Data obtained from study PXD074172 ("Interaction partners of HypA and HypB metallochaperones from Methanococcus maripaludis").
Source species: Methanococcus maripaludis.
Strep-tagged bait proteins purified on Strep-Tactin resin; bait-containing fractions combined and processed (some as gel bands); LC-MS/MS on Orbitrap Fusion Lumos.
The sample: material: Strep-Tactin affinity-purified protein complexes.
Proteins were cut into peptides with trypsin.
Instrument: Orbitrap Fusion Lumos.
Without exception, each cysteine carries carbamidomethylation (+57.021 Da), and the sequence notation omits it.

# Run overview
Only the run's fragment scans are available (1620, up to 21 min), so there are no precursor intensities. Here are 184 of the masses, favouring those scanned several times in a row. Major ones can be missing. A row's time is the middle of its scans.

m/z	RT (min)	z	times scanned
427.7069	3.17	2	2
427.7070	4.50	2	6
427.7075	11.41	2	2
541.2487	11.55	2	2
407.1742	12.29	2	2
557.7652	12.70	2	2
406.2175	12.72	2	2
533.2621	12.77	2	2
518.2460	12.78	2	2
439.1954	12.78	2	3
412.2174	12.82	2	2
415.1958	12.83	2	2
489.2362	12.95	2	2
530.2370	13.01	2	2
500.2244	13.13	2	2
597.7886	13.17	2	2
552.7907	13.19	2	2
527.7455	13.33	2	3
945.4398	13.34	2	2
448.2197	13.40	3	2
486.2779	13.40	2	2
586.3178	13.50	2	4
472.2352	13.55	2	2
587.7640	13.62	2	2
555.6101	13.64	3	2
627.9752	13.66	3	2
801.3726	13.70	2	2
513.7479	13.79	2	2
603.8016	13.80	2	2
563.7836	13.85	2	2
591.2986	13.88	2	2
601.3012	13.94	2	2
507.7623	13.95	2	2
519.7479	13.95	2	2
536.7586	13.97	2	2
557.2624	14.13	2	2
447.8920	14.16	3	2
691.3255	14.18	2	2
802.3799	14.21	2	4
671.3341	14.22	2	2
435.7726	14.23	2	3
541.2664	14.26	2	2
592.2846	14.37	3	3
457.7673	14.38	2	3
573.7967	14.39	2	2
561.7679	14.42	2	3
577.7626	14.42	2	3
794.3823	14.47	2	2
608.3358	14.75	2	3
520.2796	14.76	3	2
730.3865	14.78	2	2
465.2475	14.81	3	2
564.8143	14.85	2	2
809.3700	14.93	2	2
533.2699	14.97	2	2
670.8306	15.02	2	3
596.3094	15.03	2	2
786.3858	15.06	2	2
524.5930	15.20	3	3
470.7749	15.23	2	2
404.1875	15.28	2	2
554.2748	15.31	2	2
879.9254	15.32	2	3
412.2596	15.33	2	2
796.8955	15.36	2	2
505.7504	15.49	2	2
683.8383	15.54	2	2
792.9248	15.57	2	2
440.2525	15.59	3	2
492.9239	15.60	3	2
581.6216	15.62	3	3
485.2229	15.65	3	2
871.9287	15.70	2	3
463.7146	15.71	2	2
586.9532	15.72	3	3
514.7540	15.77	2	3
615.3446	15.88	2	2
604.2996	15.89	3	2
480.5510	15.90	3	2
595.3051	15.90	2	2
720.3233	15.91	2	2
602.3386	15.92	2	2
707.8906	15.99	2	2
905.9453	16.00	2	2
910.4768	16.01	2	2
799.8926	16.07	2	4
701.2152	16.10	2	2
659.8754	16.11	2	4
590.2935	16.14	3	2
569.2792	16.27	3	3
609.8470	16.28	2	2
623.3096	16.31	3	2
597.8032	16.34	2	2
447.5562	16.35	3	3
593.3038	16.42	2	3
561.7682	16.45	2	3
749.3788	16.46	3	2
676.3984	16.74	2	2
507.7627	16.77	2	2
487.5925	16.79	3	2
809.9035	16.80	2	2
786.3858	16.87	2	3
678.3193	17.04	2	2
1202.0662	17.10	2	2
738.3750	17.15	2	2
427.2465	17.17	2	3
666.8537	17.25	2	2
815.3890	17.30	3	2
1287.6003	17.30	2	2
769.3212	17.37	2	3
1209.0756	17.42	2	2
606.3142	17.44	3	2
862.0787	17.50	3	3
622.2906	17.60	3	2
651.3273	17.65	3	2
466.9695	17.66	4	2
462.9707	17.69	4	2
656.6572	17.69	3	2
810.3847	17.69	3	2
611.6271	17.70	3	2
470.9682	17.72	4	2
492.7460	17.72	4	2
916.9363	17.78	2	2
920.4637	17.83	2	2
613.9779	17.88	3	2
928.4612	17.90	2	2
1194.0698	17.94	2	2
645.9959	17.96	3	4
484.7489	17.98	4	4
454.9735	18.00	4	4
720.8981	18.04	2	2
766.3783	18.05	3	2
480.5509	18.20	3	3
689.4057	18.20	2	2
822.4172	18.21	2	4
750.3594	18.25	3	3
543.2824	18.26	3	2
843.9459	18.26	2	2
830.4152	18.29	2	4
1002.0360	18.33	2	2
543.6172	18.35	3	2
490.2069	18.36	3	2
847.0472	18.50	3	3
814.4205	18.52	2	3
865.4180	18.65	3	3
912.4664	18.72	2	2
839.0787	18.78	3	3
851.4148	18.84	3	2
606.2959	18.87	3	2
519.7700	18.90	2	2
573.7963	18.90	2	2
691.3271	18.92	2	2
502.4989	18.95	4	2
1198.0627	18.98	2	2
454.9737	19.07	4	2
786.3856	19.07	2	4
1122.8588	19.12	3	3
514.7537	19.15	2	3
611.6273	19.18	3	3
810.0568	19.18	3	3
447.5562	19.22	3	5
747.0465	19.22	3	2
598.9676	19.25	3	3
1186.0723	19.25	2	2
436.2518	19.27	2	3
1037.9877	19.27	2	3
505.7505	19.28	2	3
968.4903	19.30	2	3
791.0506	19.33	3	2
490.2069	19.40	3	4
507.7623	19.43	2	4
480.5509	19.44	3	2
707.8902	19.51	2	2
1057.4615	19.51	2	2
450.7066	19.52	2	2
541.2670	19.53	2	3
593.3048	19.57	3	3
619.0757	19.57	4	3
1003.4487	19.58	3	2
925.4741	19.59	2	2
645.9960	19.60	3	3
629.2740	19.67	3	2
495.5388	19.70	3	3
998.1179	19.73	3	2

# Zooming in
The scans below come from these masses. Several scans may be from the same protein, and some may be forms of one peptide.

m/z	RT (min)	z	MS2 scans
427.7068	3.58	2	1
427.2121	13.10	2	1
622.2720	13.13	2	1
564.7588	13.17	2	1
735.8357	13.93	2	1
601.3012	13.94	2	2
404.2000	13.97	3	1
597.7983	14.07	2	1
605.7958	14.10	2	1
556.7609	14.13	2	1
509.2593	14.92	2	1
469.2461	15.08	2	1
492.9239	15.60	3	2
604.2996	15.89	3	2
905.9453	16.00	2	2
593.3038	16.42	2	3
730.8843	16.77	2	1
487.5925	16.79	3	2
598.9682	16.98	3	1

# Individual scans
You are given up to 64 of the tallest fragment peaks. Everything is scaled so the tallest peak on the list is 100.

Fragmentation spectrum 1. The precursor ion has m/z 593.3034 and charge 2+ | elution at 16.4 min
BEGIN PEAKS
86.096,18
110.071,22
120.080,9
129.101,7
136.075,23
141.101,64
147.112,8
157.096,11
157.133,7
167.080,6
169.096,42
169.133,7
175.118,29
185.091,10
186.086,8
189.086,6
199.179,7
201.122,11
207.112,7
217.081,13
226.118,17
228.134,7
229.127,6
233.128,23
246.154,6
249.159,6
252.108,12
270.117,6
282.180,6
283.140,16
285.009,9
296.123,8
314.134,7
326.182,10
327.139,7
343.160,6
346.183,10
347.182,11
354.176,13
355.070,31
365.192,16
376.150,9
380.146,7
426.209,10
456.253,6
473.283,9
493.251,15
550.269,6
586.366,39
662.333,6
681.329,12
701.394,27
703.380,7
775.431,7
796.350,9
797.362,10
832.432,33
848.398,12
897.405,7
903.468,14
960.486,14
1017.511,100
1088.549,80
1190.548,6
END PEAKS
Best match: PAGGAMDLNLAR
Posterior probability: 99%
Competing matches: none found
Interpreted peaks:
ion	m/z
immonium L/I	86.096
a2	141.101
b2	169.096
y1	175.118
internal-AGG	186.086
b3	226.118
internal-LN	228.134
y2-NH3	229.127
y2	246.154
b4	283.140
a5	326.182
internal-DLN	343.160
b5	354.176
y4-NH3	456.253
y4	473.283
y5	586.366
y6	701.394
y7	832.432
y8	903.468
y9	960.486
y10	1017.511
y11	1088.549

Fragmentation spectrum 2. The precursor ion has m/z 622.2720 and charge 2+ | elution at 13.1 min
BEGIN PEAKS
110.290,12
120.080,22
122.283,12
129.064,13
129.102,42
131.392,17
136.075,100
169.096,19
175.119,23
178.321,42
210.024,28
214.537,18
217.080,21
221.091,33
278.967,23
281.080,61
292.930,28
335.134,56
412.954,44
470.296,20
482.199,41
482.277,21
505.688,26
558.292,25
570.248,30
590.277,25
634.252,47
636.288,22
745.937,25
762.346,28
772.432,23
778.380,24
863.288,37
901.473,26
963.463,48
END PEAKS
Best match: YGNFKPAGGAM(+15.99)D
Posterior probability: 99%
Competing matches: none found
Interpreted peaks:
ion	m/z
immonium F	120.080
internal-AG	129.064
immonium Y	136.075
internal-PA	169.096
y2-CH4SO	217.080
b2	221.091
y2	281.080
b3	335.134
b4	482.199
y7-CH4SO	570.248
precursor-CH4SO 2+	590.277
y7	634.252
y8	762.346
b7	778.380
b10	963.463

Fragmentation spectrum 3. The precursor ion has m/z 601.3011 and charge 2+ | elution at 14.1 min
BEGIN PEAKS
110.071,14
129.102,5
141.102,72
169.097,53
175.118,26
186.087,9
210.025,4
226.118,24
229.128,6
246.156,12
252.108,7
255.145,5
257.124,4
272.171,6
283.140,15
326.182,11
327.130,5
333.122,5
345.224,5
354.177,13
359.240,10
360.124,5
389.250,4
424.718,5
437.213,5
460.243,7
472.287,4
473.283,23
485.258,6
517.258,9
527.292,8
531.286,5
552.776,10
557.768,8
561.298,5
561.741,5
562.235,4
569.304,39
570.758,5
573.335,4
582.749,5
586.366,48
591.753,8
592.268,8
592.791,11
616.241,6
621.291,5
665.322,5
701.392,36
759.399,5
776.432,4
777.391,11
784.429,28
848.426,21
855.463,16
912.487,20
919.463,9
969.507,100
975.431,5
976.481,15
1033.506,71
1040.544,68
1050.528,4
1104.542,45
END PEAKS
Compared with scan 1, the neutral mass is about 16.00 Da heavier. Recurring here: that scan's b3, b4, b5, y1, y2, y4, y5 and y6. Moved by the same mass: that scan's y7 to 848.426, y8 to 919.463, y9 to 976.481, y10 to 1033.506, y11 to 1104.542.
Best match: PAGGAM(+15.99)DLNLAR
Posterior probability: 99%
Competing matches: none found
Interpreted peaks:
ion	m/z
a2	141.102
b2	169.097
y1	175.118
internal-AGG	186.087
b3	226.118
y2-NH3	229.128
y2	246.156
a4	255.145
internal-AGGA	257.124
b4	283.140
a5	326.182
internal-GGAM(+15.99)	333.122
b5	354.177
y3	359.240
y7 2+	424.718
b6-CH4SO	437.213
y4	473.283
y10-CH4SO 2+	485.258
y10 2+	517.258
y11 2+	552.776
precursor-CH4SO 2+	569.304
y5	586.366
precursor-NH3 2+	592.791
b7	616.241
b8-CH4SO	665.322
y6	701.392
y7-CH4SO	784.429
y7	848.426
y8-CH4SO	855.463
y9-CH4SO	912.487
y8	919.463
y10-CH4SO	969.507
y9	976.481
y10	1033.506
y11-CH4SO	1040.544
y11	1104.542

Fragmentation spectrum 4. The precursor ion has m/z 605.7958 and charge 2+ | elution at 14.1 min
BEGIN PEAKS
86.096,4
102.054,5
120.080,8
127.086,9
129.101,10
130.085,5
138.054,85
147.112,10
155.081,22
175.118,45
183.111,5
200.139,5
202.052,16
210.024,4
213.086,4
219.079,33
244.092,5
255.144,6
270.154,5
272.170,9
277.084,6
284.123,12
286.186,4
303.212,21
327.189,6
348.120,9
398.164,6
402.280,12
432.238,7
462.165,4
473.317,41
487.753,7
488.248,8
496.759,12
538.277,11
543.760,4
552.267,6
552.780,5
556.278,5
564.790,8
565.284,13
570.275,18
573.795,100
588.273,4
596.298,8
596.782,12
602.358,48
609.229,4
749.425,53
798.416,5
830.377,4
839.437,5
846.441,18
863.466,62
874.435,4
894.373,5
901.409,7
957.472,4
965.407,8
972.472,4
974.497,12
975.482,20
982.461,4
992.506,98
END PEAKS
Best match: AM(+15.99)ENFEAVKR
Posterior probability: 99%
Competing matches: none found
Interpreted peaks:
ion	m/z
immonium E	102.054
immonium F	120.080
b2-CH4SO	155.081
y1	175.118
b2	219.079
internal-EN	244.092
internal-M(+15.99)E	277.084
b3-CH4SO	284.123
y2-NH3	286.186
y2	303.212
b3	348.120
b4-CH4SO	398.164
y3	402.280
y7 2+	432.238
b4	462.165
y4	473.317
y8-H2O 2+	487.753
y8-NH3 2+	488.248
y8 2+	496.759
y9-CH4SO 2+	538.277
y9 2+	570.275
precursor-CH4SO 2+	573.795
y5	602.358
b5	609.229
y6	749.425
y7-NH3	846.441
y7	863.466
b9-CH4SO	972.472
y8-H2O	974.497
y8-NH3	975.482
y8	992.506

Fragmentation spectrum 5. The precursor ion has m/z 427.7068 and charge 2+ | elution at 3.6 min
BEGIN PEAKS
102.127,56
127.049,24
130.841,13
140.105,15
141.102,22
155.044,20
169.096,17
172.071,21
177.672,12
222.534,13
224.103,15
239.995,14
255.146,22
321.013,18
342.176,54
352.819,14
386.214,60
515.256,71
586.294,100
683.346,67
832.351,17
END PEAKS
Best match: GNPAEGGPR
Posterior probability: 98%
Competing matches: none found
Interpreted peaks:
ion	m/z
internal-PA-CO	141.102
b2-NH3	155.044
internal-PA	169.096
b2	172.071
y2-NH3	255.146
y7 2+	342.176
y4	386.214
y5	515.256
y6	586.294
y7	683.346

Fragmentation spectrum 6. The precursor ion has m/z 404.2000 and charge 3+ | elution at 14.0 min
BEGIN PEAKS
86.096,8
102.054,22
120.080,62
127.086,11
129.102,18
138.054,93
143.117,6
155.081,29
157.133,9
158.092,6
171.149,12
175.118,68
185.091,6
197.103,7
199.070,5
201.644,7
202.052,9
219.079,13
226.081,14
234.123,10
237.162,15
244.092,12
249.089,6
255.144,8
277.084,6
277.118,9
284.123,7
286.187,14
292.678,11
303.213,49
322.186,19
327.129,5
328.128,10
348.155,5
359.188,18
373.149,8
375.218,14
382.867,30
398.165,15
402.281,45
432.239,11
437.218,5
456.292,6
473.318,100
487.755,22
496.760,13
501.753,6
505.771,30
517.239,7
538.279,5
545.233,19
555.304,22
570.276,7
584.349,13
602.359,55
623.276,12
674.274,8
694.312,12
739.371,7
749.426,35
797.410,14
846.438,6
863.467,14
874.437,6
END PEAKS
The same neutral mass as scan 4, in a different charge state and at about the same time. Shared peaks include that scan's y3, y4, y5, y6, y7, y7 2+, y8 2+ and y9 2+.
Best match: AM(+15.99)ENFEAVKR
Posterior probability: 99%
Competing matches: none found
Interpreted peaks:
ion	m/z
immonium E	102.054
immonium F	120.080
b2-CH4SO	155.081
y1-NH3	158.092
y1	175.118
y3 2+	201.644
b2	219.079
internal-EN-H2O	226.081
y4 2+	237.162
internal-EN	244.092
internal-M(+15.99)E-CO	249.089
internal-M(+15.99)E	277.084
internal-FE	277.118
b3-CH4SO	284.123
y2-NH3	286.187
y5-H2O 2+	292.678
y2	303.213
internal-FEA	348.155
y6 2+	375.218
precursor-CH4SO 3+	382.867
b4-CH4SO	398.165
y3	402.281
y7 2+	432.239
y4-NH3	456.292
y4	473.318
y8-H2O 2+	487.755
y8 2+	496.760
y9-CH4SO 2+	538.279
b5-CH4SO	545.233
y9 2+	570.276
y5-H2O	584.349
y5	602.359
b6-CH4SO	674.274
y6	749.426
y7-NH3	846.438
y7	863.467

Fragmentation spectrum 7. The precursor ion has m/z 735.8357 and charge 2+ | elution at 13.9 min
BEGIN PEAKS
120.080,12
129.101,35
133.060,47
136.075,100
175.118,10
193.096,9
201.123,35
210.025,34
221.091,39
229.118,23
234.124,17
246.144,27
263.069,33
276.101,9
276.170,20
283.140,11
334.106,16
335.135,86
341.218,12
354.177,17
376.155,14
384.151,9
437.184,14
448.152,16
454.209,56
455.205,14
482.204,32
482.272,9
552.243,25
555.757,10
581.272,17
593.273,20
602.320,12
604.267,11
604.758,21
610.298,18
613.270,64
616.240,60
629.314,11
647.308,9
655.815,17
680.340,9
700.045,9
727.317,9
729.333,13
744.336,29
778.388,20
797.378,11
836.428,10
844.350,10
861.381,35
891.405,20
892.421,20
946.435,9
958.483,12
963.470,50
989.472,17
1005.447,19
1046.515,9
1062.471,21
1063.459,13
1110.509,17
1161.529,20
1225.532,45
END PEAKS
Relative to scan 2, the neutral mass is about 227.13 Da heavier. Shared peaks include scan 2's b2, b3, b4, b7 and b10. Moved by the same mass: scan 2's y7 to 861.381 (y9 here), y8 to 989.472 (y10 here).
Best match: YGNFKPAGGAM(+15.99)DLN
Posterior probability: 99%
Competing matches: none found
Interpreted peaks:
ion	m/z
immonium F	120.080
y1	133.060
immonium Y	136.075
a2	193.096
b2	221.091
y2-NH3	229.118
y2	246.144
internal-M(+15.99)D	263.069
internal-GAM(+15.99)	276.101
internal-FK	276.170
internal-PAGG	283.140
internal-AM(+15.99)D	334.106
b3	335.135
internal-PAGGA	354.177
internal-M(+15.99)DL	376.155
a4	454.209
b4	482.204
b11 2+	555.757
b5-NH3	593.273
b12-H2O 2+	604.267
b12-NH3 2+	604.758
b5	610.298
b12 2+	613.270
precursor-NH3 2+	727.317
b7	778.388
y9-CH4SO	797.378
y9-NH3	844.350
y9	861.381
b9	892.421
b10-NH3	946.435
b10	963.470
y10	989.472
b11	1110.509
b12-CH4SO	1161.529
b12	1225.532

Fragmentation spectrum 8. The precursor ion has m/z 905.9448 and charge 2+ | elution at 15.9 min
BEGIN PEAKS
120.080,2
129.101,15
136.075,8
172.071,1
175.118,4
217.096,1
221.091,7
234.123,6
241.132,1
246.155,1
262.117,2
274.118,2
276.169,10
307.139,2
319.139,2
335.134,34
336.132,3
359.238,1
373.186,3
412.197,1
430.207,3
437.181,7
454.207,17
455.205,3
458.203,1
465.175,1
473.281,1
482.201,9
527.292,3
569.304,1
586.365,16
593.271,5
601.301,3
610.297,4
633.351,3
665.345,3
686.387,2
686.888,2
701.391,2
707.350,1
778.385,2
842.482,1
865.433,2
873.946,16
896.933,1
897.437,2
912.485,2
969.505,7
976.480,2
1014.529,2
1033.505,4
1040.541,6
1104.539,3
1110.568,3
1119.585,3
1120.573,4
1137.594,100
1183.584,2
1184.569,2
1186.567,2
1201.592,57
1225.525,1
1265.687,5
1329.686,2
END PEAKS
Relative to scan 7, the neutral mass is about 340.22 Da heavier. Recurring here: scan 7's b2, b3, b4, b5, b7 and b12. Moved by the same mass: scan 7's y1 to 473.281 (y4 here), y2 to 586.365 (y5 here), y9 to 1201.592 (y12 here), y10 to 1329.686 (y13 here).
Best match: YGNFKPAGGAM(+15.99)DLNLAR
Posterior probability: 99%
Competing matches: none found
Interpreted peaks:
ion	m/z
immonium F	120.080
immonium Y	136.075
internal-GN	172.071
y1	175.118
b2	221.091
internal-NF-CO	234.123
y2	246.155
internal-NF	262.117
internal-FK	276.169
a3	307.139
internal-GNF	319.139
b3	335.134
y3	359.238
a4	454.207
b4-NH3	465.175
y4	473.281
b4	482.201
y12-CH4SO 2+	569.304
y5	586.365
b5-NH3	593.271
y12 2+	601.301
b5	610.297
y13-CH4SO 2+	633.351
y13 2+	665.345
y6	701.391
b6	707.350
b7	778.385
precursor-CH4SO 2+	873.946
precursor-H2O 2+	896.933
precursor-NH3 2+	897.437
y9-CH4SO	912.485
y10-CH4SO	969.505
y9	976.480
y10	1033.505
y11-CH4SO	1040.541
y11	1104.539
y12-CH4SO	1137.594
y12-H2O	1183.584
y12-NH3	1184.569
y12	1201.592
b12	1225.525
y13-CH4SO	1265.687
y13	1329.686

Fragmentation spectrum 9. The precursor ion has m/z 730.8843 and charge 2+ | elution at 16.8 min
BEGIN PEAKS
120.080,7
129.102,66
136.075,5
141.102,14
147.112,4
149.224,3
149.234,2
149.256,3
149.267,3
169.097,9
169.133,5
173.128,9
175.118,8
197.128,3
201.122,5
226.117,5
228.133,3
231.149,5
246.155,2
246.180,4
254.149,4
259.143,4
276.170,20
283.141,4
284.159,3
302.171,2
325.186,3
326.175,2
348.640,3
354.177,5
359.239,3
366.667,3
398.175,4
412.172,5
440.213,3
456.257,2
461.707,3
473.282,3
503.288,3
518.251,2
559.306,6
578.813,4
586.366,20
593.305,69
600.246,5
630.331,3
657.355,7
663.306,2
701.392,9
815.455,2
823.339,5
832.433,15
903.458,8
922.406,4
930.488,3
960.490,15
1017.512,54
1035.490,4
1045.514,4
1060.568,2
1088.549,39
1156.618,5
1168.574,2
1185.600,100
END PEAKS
Relative to scan 1, this peptide measures about 275.16 Da heavier. The peaks in common include that scan's y2, y4, y5, y6, y7, y9, y10 and y11.
Best match: FKPAGGAMDLNLAR
Posterior probability: 99%
Competing matches: none found
Interpreted peaks:
ion	m/z
immonium F	120.080
internal-PA-CO	141.102
internal-PA	169.097
y1	175.118
internal-PAG	226.117
internal-LN	228.133
y2	246.155
b2-NH3	259.143
b2	276.170
internal-PAGG	283.141
internal-PAGGA	354.177
y3	359.239
y4-NH3	456.257
y4	473.282
y5	586.366
y12 2+	593.305
y13 2+	657.355
y6	701.392
y7	832.433
y9	960.490
y10	1017.512
y11	1088.549
y12-NH3	1168.574
y12	1185.600

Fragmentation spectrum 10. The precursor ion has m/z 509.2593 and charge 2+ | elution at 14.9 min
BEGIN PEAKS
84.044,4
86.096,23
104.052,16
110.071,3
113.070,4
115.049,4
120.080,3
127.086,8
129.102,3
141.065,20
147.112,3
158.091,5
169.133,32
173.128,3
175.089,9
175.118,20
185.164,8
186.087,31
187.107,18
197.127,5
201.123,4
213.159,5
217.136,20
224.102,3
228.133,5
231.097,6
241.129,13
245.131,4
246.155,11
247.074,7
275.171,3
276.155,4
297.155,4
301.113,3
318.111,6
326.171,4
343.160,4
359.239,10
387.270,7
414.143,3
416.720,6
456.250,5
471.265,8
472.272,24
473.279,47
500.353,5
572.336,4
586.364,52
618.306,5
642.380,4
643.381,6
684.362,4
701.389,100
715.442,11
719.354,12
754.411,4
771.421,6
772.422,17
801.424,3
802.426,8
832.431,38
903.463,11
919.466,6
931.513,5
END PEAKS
Best match: GGAMDINLAR
Posterior probability: 50%
Competing matches: GGAMDLNLAR (50%)
Interpreted peaks, assuming the first:
ion	m/z
immonium L/I	86.096
immonium M	104.052
b2	115.049
a3	158.091
y1	175.118
b3	186.087
internal-IN	228.133
y2	246.155
internal-MD	247.074
internal-AMD	318.111
internal-DIN	343.160
y3	359.239
b5-H2O	414.143
y7 2+	416.720
y4-NH3	456.250
y4	473.279
y5	586.364
y6-NH3	684.362
y6	701.389
y7	832.431
y8	903.463

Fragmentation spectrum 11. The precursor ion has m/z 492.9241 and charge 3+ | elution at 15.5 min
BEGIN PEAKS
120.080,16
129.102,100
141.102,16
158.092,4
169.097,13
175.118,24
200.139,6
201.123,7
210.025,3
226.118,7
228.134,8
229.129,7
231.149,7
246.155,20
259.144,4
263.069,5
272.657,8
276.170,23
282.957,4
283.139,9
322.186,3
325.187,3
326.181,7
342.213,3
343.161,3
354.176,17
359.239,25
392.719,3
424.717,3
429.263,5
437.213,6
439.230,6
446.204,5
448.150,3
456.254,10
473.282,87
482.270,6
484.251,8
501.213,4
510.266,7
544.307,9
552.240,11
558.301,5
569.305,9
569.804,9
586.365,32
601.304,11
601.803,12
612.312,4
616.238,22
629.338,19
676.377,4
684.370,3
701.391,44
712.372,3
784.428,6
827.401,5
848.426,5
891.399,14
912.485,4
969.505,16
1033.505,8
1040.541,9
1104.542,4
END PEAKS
Relative to scan 9, the neutral mass is about 16.00 Da heavier. The peaks in common include scan 9's b2, y1, y2, y3, y4, y5 and y6. Moved by the same mass, divided by the ion's charge: that scan's y7 to 848.426, y10 to 1033.505, y11 to 1104.542, y12 2+ to 601.304.
Best match: FKPAGGAM(+15.99)DLNLAR
Posterior probability: 95%
Competing matches: none found
Interpreted peaks:
ion	m/z
immonium F	120.080
internal-PA-CO	141.102
y1-NH3	158.092
internal-PA	169.097
y1	175.118
internal-LN-CO	200.139
internal-PAG	226.118
internal-LN	228.134
y2-NH3	229.129
y2	246.155
b2-NH3	259.144
internal-M(+15.99)D	263.069
b2	276.170
internal-PAGG	283.139
y3-NH3	342.213
internal-DLN	343.161
internal-PAGGA	354.176
y3	359.239
y7-CH4SO 2+	392.719
y7 2+	424.717
b9 2+	446.204
y4-NH3	456.254
y4	473.282
b5-NH3	484.251
internal-PAGGAM(+15.99)	501.213
b6	558.301
y12-CH4SO 2+	569.305
y12-CH4SO 2+ isotope	569.804
y5	586.365
y12 2+	601.304
y12 2+ isotope	601.803
b7-NH3	612.312
b7	629.338
y6-NH3	684.370
y6	701.391
b8-CH4SO	712.372
y7-CH4SO	784.428
b9-CH4SO	827.401
y7	848.426
b9	891.399
y9-CH4SO	912.485
y10-CH4SO	969.505
y10	1033.505
y11-CH4SO	1040.541
y11	1104.542

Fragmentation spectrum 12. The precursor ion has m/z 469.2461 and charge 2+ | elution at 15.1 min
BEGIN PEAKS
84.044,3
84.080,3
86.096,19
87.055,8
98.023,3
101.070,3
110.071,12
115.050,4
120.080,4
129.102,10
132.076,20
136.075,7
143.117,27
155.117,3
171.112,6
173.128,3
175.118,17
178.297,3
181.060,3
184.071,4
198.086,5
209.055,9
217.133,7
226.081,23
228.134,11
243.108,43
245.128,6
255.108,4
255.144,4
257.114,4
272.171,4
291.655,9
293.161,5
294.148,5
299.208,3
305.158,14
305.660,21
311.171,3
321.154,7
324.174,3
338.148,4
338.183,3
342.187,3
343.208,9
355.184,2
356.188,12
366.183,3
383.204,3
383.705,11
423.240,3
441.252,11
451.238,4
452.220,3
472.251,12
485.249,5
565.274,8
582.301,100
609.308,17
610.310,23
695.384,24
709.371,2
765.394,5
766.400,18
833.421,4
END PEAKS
Best match: NQIPFYR
Posterior probability: 98%
Competing matches: none found
Interpreted peaks:
ion	m/z
immonium Q-NH3	84.044
immonium L/I	86.096
a1	87.055
immonium Q	101.070
immonium F	120.080
immonium Y	136.075
y1	175.118
internal-PF-CO	217.133
b2-NH3	226.081
b2	243.108
internal-PF	245.128
y4 2+	291.655
y2-NH3	321.154
y2	338.183
b3	356.188
y3	485.249
y4-NH3	565.274
y4	582.301
y5	695.384

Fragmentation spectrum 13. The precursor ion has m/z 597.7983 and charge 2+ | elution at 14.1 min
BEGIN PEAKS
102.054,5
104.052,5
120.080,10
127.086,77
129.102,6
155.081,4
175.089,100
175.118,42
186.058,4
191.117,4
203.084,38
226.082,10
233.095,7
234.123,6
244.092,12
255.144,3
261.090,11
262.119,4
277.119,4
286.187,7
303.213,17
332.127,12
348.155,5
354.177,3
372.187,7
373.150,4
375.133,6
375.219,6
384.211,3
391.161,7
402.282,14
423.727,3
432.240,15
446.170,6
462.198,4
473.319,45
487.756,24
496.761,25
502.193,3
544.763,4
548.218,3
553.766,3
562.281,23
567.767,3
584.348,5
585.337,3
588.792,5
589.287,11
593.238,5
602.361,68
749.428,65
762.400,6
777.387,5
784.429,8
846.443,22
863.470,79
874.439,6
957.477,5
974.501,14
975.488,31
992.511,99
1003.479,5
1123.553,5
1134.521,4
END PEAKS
Compared with scan 4, the neutral mass is about 15.99 Da lighter. The peaks in common include scan 4's y3, y4, y5, y6, y7, y7 2+, y8 and y8 2+. Moved by the same mass, divided by the ion's charge: scan 4's b2 to 203.084, b3 to 332.127, b4 to 446.170, b5 to 593.238, y9 2+ to 562.281.
Best match: AMENFEAVKR
Posterior probability: 99%
Competing matches: none found
Interpreted peaks:
ion	m/z
immonium E	102.054
immonium M	104.052
immonium F	120.080
a2	175.089
y1	175.118
b2	203.084
internal-EN-H2O	226.082
internal-ME-CO	233.095
internal-NF-CO	234.123
internal-EN	244.092
internal-ME	261.090
internal-NF	262.119
internal-FE	277.119
y2-NH3	286.187
y2	303.213
b3	332.127
internal-FEA	348.155
internal-ENF-H2O	373.150
internal-MEN	375.133
y6 2+	375.219
internal-ENF	391.161
y3	402.282
y7-NH3 2+	423.727
y7 2+	432.240
b4	446.170
internal-NFEA	462.198
y4	473.319
y8-H2O 2+	487.756
y8 2+	496.761
y9-NH3 2+	553.766
y9 2+	562.281
y5-H2O	584.348
y5-NH3	585.337
precursor-H2O 2+	588.792
precursor-NH3 2+	589.287
b5	593.238
y5	602.361
y6	749.428
y7-NH3	846.443
y7	863.470
y8-H2O	974.501
y8-NH3	975.488
y8	992.511
y9	1123.553

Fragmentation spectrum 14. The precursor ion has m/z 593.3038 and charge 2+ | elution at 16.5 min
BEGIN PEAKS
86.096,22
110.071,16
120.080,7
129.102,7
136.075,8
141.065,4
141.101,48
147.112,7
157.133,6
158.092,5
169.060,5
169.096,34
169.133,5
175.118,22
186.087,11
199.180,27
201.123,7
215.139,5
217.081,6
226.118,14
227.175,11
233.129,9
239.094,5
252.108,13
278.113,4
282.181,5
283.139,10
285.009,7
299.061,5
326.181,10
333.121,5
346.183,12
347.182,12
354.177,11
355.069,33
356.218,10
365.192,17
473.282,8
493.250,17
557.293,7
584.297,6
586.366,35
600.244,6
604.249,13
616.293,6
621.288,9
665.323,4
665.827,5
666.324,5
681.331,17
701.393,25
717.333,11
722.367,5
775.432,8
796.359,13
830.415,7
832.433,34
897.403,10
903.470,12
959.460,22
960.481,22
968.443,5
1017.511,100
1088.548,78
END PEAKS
The same precursor as scan 1 and at about the same time. Recurring here: that scan's y1, y4, y5, y6, y7, y8, y10 and y11.
Best match: PAGGAMDLNLAR
Posterior probability: 99%
Competing matches: none found
Interpreted peaks:
ion	m/z
immonium L/I	86.096
a2	141.101
y1-NH3	158.092
b2	169.096
y1	175.118
internal-AGG	186.087
b3	226.118
b4	283.139
a5	326.181
b5	354.177
y4	473.282
precursor-H2O 2+	584.297
y5	586.366
b7	600.244
y6	701.393
y7	832.433
y8	903.470
y10	1017.511
y11	1088.548

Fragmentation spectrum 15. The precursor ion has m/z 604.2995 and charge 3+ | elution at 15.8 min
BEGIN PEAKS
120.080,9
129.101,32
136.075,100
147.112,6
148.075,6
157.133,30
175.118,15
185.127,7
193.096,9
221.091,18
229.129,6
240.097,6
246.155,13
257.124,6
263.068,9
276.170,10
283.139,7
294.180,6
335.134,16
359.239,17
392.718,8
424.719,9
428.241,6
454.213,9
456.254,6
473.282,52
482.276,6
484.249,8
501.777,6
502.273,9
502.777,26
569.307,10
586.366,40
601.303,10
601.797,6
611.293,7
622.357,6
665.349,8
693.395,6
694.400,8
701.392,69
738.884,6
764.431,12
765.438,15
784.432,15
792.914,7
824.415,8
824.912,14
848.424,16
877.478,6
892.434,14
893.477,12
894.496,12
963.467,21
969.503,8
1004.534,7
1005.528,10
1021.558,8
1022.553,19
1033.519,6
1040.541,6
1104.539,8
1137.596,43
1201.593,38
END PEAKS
The same neutral mass as scan 8, at another charge and at about the same time. Recurring here: scan 8's y3, y4, y5, y6, y11, y12, y12 2+ and y13 2+.
Best match: YGNFKPAGGAM(+15.99)DLNLAR
Posterior probability: 99%
Competing matches: none found
Interpreted peaks:
ion	m/z
immonium F	120.080
immonium Y	136.075
internal-LA-CO	157.133
y1	175.118
internal-LA	185.127
a2	193.096
b2	221.091
y2-NH3	229.129
y2	246.155
internal-AGGA	257.124
internal-M(+15.99)D	263.068
internal-FK	276.170
internal-PAGG	283.139
b3	335.134
y3	359.239
y7-CH4SO 2+	392.718
y7 2+	424.719
y4-NH3	456.254
y4	473.282
y12-CH4SO 2+	569.307
y5	586.366
y12 2+	601.303
y13 2+	665.349
y6	701.392
y14 2+	738.884
y7-CH4SO	784.432
y16 2+	824.415
y16 2+ isotope	824.912
y7	848.424
b9	892.434
b10	963.467
y10-CH4SO	969.503
y11-CH4SO	1040.541
y11	1104.539
y12-CH4SO	1137.596
y12	1201.593

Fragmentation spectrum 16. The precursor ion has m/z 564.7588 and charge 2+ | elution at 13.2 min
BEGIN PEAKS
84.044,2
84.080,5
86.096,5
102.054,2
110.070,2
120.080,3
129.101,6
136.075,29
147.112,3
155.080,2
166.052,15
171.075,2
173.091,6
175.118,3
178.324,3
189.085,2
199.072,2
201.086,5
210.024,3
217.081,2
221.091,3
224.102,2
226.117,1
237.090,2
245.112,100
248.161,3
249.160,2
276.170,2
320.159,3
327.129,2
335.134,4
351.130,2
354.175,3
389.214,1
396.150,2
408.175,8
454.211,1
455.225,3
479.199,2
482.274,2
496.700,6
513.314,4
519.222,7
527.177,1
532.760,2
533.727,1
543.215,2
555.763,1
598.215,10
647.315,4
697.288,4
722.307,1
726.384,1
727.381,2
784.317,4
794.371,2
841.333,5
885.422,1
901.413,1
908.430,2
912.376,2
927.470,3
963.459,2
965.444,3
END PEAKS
Relative to scan 2, this peptide measures about 115.03 Da lighter. Recurring here: that scan's b2, b3 and b10. Shifted by that mass: scan 2's y2 to 166.052 (y1 here), y7 to 519.222 (y6 here), y8 to 647.315 (y7 here).
Best match: YGNFKPAGGAM(+15.99)
Posterior probability: 99%
Competing matches: none found
Interpreted peaks:
ion	m/z
immonium K-NH3	84.080
y1-CH4SO	102.054
immonium F	120.080
immonium Y	136.075
y1	166.052
y2-CH4SO	173.091
b2	221.091
internal-PAG	226.117
y2	237.090
b3	335.134
y4	351.130
b6 2+	354.175
y6-CH4SO	455.225
y6	519.222
precursor-CH4SO 2+	532.760
precursor-H2O 2+	555.763
y7	647.315
y8	794.371
y9	908.430
b10	963.459
y10	965.444

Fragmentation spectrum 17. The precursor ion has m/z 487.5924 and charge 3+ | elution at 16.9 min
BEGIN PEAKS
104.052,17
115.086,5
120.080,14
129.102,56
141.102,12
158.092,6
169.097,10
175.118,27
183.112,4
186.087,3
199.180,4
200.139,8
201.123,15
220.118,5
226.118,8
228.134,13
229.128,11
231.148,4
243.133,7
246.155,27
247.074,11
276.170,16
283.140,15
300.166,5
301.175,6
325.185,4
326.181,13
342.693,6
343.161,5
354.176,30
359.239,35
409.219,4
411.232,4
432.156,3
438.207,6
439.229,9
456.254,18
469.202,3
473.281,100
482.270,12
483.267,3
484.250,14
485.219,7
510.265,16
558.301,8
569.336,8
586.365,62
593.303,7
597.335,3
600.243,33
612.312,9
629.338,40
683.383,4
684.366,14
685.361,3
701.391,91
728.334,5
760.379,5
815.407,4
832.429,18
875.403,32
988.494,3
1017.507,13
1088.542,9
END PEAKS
Same neutral mass as scan 9, at another charge and at about the same time. The peaks in common include scan 9's y3, y4, y5, y6, y7, y10, y11 and y12 2+.
Best match: FKPAGGAMDLNLAR
Posterior probability: 90%
Competing matches: KFPAGGAMDLNLAR (5%)
Interpreted peaks, assuming the first:
ion	m/z
immonium M	104.052
immonium F	120.080
internal-PA-CO	141.102
y1-NH3	158.092
internal-PA	169.097
y1	175.118
internal-AGG	186.087
internal-LN-CO	200.139
internal-PAG	226.118
internal-LN	228.134
y2-NH3	229.128
y2	246.155
internal-MD	247.074
b2	276.170
internal-PAGG	283.140
internal-DLN	343.161
internal-PAGGA	354.176
y3	359.239
b9 2+	438.207
y4-NH3	456.254
y4	473.281
b5-H2O	483.267
b5-NH3	484.250
internal-PAGGAM	485.219
b6	558.301
y5-NH3	569.336
y5	586.365
y12 2+	593.303
b7-NH3	612.312
b7	629.338
y6-H2O	683.383
y6-NH3	684.366
y6	701.391
b8	760.379
y7-NH3	815.407
y7	832.429
b9	875.403
b10	988.494
y10	1017.507
y11	1088.542

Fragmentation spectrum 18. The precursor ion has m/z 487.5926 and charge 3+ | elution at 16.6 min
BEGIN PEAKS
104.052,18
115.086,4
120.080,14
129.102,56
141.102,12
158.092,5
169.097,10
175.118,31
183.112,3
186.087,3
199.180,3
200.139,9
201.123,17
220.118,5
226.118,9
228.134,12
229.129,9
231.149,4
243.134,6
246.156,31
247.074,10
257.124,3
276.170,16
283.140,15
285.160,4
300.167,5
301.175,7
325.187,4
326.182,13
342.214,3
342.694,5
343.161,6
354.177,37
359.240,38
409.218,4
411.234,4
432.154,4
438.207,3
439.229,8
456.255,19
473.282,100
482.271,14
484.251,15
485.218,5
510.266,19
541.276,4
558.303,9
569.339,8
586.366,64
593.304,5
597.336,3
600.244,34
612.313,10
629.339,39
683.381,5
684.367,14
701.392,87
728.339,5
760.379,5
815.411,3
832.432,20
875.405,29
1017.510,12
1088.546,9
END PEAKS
Same precursor as scan 17 and at about the same time. Recurring here: that scan's y3, y4, y5, y6, y7, y10, y11 and y12 2+.
Best match: FKPAGGAMDLNLAR
Posterior probability: 90%
Competing matches: KFPAGGAMDLNLAR (5%)
Interpreted peaks, assuming the first:
ion	m/z
immonium M	104.052
immonium F	120.080
internal-PA-CO	141.102
y1-NH3	158.092
internal-PA	169.097
y1	175.118
internal-AGG	186.087
internal-LN-CO	200.139
internal-PAG	226.118
internal-LN	228.134
y2-NH3	229.129
y2	246.156
internal-MD	247.074
internal-AGGA	257.124
b2	276.170
internal-PAGG	283.140
y3-NH3	342.214
internal-DLN	343.161
internal-PAGGA	354.177
y3	359.240
b9 2+	438.207
y4-NH3	456.255
y4	473.282
b5-NH3	484.251
internal-PAGGAM	485.218
b6-NH3	541.276
b6	558.303
y5-NH3	569.339
y5	586.366
y12 2+	593.304
b7-NH3	612.313
b7	629.339
y6-H2O	683.381
y6-NH3	684.367
y6	701.392
b8	760.379
y7-NH3	815.411
y7	832.432
b9	875.405
y10	1017.510
y11	1088.546

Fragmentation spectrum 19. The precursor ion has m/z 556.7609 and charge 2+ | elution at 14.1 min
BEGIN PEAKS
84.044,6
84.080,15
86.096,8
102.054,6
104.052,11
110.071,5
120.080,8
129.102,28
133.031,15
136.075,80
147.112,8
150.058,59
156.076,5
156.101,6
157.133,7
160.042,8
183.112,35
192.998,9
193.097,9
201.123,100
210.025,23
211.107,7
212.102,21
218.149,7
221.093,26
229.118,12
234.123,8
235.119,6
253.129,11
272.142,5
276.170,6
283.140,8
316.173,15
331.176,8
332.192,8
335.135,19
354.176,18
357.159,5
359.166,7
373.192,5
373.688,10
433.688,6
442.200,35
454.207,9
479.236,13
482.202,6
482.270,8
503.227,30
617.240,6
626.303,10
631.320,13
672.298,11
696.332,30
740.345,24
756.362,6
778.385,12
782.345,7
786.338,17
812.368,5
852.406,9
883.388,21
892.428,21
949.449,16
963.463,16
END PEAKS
Compared with scan 16, the neutral mass is about 16.00 Da lighter. Shared peaks include that scan's b2, b3, b6 2+ and b10. Shifted by that mass: scan 16's y1 to 150.058, y6 to 503.227, y7 to 631.320, y10 to 949.449.
Best match: YGNFKPAGGAM
Posterior probability: 99%
Competing matches: none found
Interpreted peaks:
ion	m/z
immonium K-NH3	84.080
immonium M	104.052
immonium F	120.080
immonium Y	136.075
y1	150.058
a2	193.097
b2	221.093
internal-PAGG	283.140
b3	335.135
b6 2+	354.176
a4	454.207
b4	482.202
y6	503.227
y7	631.320
b7	778.385
b9	892.428
y10	949.449
b10	963.463

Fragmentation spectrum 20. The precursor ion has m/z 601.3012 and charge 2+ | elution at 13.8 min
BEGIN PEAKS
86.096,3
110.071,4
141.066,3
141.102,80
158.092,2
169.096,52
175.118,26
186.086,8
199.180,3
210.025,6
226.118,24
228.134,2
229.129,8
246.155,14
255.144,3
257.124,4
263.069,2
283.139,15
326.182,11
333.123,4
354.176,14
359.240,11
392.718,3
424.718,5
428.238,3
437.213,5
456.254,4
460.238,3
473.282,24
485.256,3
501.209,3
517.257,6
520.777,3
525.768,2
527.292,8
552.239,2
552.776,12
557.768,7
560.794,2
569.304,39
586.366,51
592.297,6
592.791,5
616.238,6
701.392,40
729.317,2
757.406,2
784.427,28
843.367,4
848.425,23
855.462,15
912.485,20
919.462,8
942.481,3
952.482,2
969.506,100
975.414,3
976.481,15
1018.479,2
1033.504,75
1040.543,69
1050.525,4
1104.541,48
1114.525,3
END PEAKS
Same precursor as scan 3 and at about the same time. Shared peaks include scan 3's y7, y7 2+, y8, y9, y10, y10 2+, y11 and y11 2+.
Best match: PAGGAM(+15.99)DLNLAR
Posterior probability: 99%
Competing matches: none found
Interpreted peaks:
ion	m/z
immonium L/I	86.096
a2	141.102
y1-NH3	158.092
b2	169.096
y1	175.118
internal-AGG	186.086
b3	226.118
internal-LN	228.134
y2-NH3	229.129
y2	246.155
a4	255.144
internal-AGGA	257.124
internal-M(+15.99)D	263.069
b4	283.139
a5	326.182
internal-GGAM(+15.99)	333.123
b5	354.176
y3	359.240
y7-CH4SO 2+	392.718
y7 2+	424.718
y8-CH4SO 2+	428.238
b6-CH4SO	437.213
y4-NH3	456.254
y8 2+	460.238
y4	473.282
y10-CH4SO 2+	485.256
b6	501.209
y10 2+	517.257
y11-CH4SO 2+	520.777
b7-CH4SO	552.239
y11 2+	552.776
precursor-CH4SO 2+	569.304
y5	586.366
precursor-H2O 2+	592.297
precursor-NH3 2+	592.791
b7	616.238
y6	701.392
b8	729.317
y7-CH4SO	784.427
b9	843.367
y7	848.425
y8-CH4SO	855.462
y9-CH4SO	912.485
y8	919.462
y10-CH4SO	969.506
y9	976.481
y10	1033.504
y11-CH4SO	1040.543
y11	1104.541

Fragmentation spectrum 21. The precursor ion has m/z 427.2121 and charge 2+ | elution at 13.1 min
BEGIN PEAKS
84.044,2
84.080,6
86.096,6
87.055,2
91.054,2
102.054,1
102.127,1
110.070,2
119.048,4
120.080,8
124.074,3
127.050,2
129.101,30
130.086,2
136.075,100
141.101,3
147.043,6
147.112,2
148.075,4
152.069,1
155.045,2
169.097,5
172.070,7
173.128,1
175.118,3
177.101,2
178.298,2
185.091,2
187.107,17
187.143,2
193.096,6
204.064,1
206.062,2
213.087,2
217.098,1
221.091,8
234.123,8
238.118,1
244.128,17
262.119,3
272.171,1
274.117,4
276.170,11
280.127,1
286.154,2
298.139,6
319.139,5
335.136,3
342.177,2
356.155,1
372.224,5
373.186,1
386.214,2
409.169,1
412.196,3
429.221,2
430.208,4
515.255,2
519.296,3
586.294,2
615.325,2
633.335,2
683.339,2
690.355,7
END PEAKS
Relative to scan 19, this peptide measures about 259.10 Da lighter. Recurring here: that scan's b2 and b3. Moved by the same mass: that scan's y6 to 244.128 (y3 here), y7 to 372.224 (y4 here), y10 to 690.355 (y7 here).
Best match: YGNFKPAG
Posterior probability: 98%
Competing matches: none found
Interpreted peaks:
ion	m/z
immonium K-NH3	84.080
immonium N	87.055
immonium F	120.080
immonium Y	136.075
internal-PA-CO	141.101
internal-PA	169.097
internal-GN	172.070
a2	193.096
b2	221.091
internal-NF-CO	234.123
y3	244.128
internal-NF	262.119
internal-FK	276.170
internal-GNF	319.139
b3	335.136
y4	372.224
y5	519.296
y6	633.335
y7	690.355

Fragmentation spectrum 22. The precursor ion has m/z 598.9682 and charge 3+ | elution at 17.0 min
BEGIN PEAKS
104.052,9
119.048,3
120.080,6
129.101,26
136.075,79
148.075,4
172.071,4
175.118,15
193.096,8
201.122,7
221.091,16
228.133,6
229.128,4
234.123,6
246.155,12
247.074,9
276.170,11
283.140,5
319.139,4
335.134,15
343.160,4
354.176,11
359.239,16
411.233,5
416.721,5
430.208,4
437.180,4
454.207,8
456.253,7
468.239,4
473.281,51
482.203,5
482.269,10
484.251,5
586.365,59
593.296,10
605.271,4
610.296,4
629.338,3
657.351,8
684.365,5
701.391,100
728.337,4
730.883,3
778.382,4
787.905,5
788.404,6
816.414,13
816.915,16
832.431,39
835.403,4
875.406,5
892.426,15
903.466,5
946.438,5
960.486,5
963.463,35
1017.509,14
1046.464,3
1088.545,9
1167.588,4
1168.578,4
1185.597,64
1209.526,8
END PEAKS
Relative to scan 8, this peptide measures about 15.99 Da lighter. Recurring here: scan 8's b5, b7, y1, y2, y3, y4, y5 and y6. Shifted by that mass: that scan's b12 to 1209.526, y9 to 960.486, y10 to 1017.509, y11 to 1088.545, y12 to 1185.597.
Best match: YGNFKPAGGAMDLNLAR
Posterior probability: 99%
Competing matches: none found
Interpreted peaks:
ion	m/z
immonium M	104.052
immonium F	120.080
immonium Y	136.075
internal-GN	172.071
y1	175.118
a2	193.096
b2	221.091
internal-LN	228.133
y2-NH3	229.128
y2	246.155
internal-MD	247.074
internal-FK	276.170
internal-PAGG	283.140
internal-GNF	319.139
b3	335.134
internal-DLN	343.160
b6 2+	354.176
y3	359.239
y7 2+	416.721
a4	454.207
y4-NH3	456.253
y4	473.281
b4	482.203
y5	586.365
b12 2+	605.271
b5	610.296
y13 2+	657.351
y6-NH3	684.365
y6	701.391
y14 2+	730.883
b7	778.382
y15 2+	787.905
y15 2+ isotope	788.404
y16 2+	816.414
y16 2+ isotope	816.915
y7	832.431
b8	835.403
b9-NH3	875.406
b9	892.426
y8	903.466
b10-NH3	946.438
y9	960.486
b10	963.463
y10	1017.509
y11	1088.545
y12-H2O	1167.588
y12-NH3	1168.578
y12	1185.597
b12	1209.526

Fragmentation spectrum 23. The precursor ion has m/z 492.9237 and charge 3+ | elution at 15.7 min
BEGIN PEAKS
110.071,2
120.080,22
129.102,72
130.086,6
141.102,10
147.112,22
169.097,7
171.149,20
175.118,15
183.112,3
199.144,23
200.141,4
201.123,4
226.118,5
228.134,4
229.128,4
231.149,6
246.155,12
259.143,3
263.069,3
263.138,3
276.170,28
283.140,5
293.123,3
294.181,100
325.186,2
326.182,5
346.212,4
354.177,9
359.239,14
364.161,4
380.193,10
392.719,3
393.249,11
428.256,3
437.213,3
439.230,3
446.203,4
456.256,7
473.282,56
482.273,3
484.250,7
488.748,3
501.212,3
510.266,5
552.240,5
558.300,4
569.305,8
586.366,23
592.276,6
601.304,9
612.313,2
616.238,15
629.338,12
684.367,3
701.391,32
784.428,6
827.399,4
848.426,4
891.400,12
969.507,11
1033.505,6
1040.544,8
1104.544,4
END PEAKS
Same precursor as scan 11 and at about the same time. Shared peaks include scan 11's y3, y4, y5, y6, y7, y10, y11 and y12 2+.
Best match: FKPAGGAM(+15.99)DLNLAR
Posterior probability: 98%
Competing matches: none found
Interpreted peaks:
ion	m/z
immonium F	120.080
y1	175.118
internal-PAG	226.118
y2-NH3	229.128
y2	246.155
b2-NH3	259.143
b2	276.170
internal-PAGG	283.140
internal-PAGGA	354.177
y3	359.239
b9 2+	446.203
y4-NH3	456.256
y4	473.282
b5-NH3	484.250
y9 2+	488.748
internal-PAGGAM(+15.99)	501.212
b6	558.300
y12-CH4SO 2+	569.305
y5	586.366
y12 2+	601.304
b7-NH3	612.313
b7	629.338
y6-NH3	684.367
y6	701.391
y7-CH4SO	784.428
b9-CH4SO	827.399
y7	848.426
b9	891.400
y10-CH4SO	969.507
y10	1033.505
y11-CH4SO	1040.544
y11	1104.544

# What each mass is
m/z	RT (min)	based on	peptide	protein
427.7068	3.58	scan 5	GNPAEGGPR	fruA
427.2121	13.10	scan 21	YGNFKPAG	fruA
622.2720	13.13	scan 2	YGNFKPAGGAM(+15.99)D	fruA
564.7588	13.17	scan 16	YGNFKPAGGAM(+15.99)	fruA
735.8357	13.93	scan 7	YGNFKPAGGAM(+15.99)DLN	fruA
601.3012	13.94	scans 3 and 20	PAGGAM(+15.99)DLNLAR	fruA
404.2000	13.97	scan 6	AM(+15.99)ENFEAVKR	fruA
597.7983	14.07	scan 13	AMENFEAVKR	fruA
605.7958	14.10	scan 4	AM(+15.99)ENFEAVKR	fruA
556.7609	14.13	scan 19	YGNFKPAGGAM	fruA
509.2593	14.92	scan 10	GGAMDINLAR (I or L uncertain)	fruA
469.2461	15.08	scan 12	NQIPFYR	fruA
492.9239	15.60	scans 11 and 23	FKPAGGAM(+15.99)DLNLAR	fruA
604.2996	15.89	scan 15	YGNFKPAGGAM(+15.99)DLNLAR	fruA
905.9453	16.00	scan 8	YGNFKPAGGAM(+15.99)DLNLAR	fruA
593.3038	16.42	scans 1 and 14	PAGGAMDLNLAR	fruA
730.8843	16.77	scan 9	FKPAGGAMDLNLAR	fruA
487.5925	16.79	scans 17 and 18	FKPAGGAMDLNLAR	fruA
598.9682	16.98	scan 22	YGNFKPAGGAMDLNLAR	fruA

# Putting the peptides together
- Scans 1, 2, 3, 4, 5, 6, 7, 8, 9, 10, 11, 12, 13, 14, 15, 16, 17, 18, 19, 20, 21, 22 and 23: 11 peptides of Coenzyme F420 hydrogenase subunit alpha (fruA, Q6LXG9). These scans cover residues 255-270 and 276-302 of its 414 residues.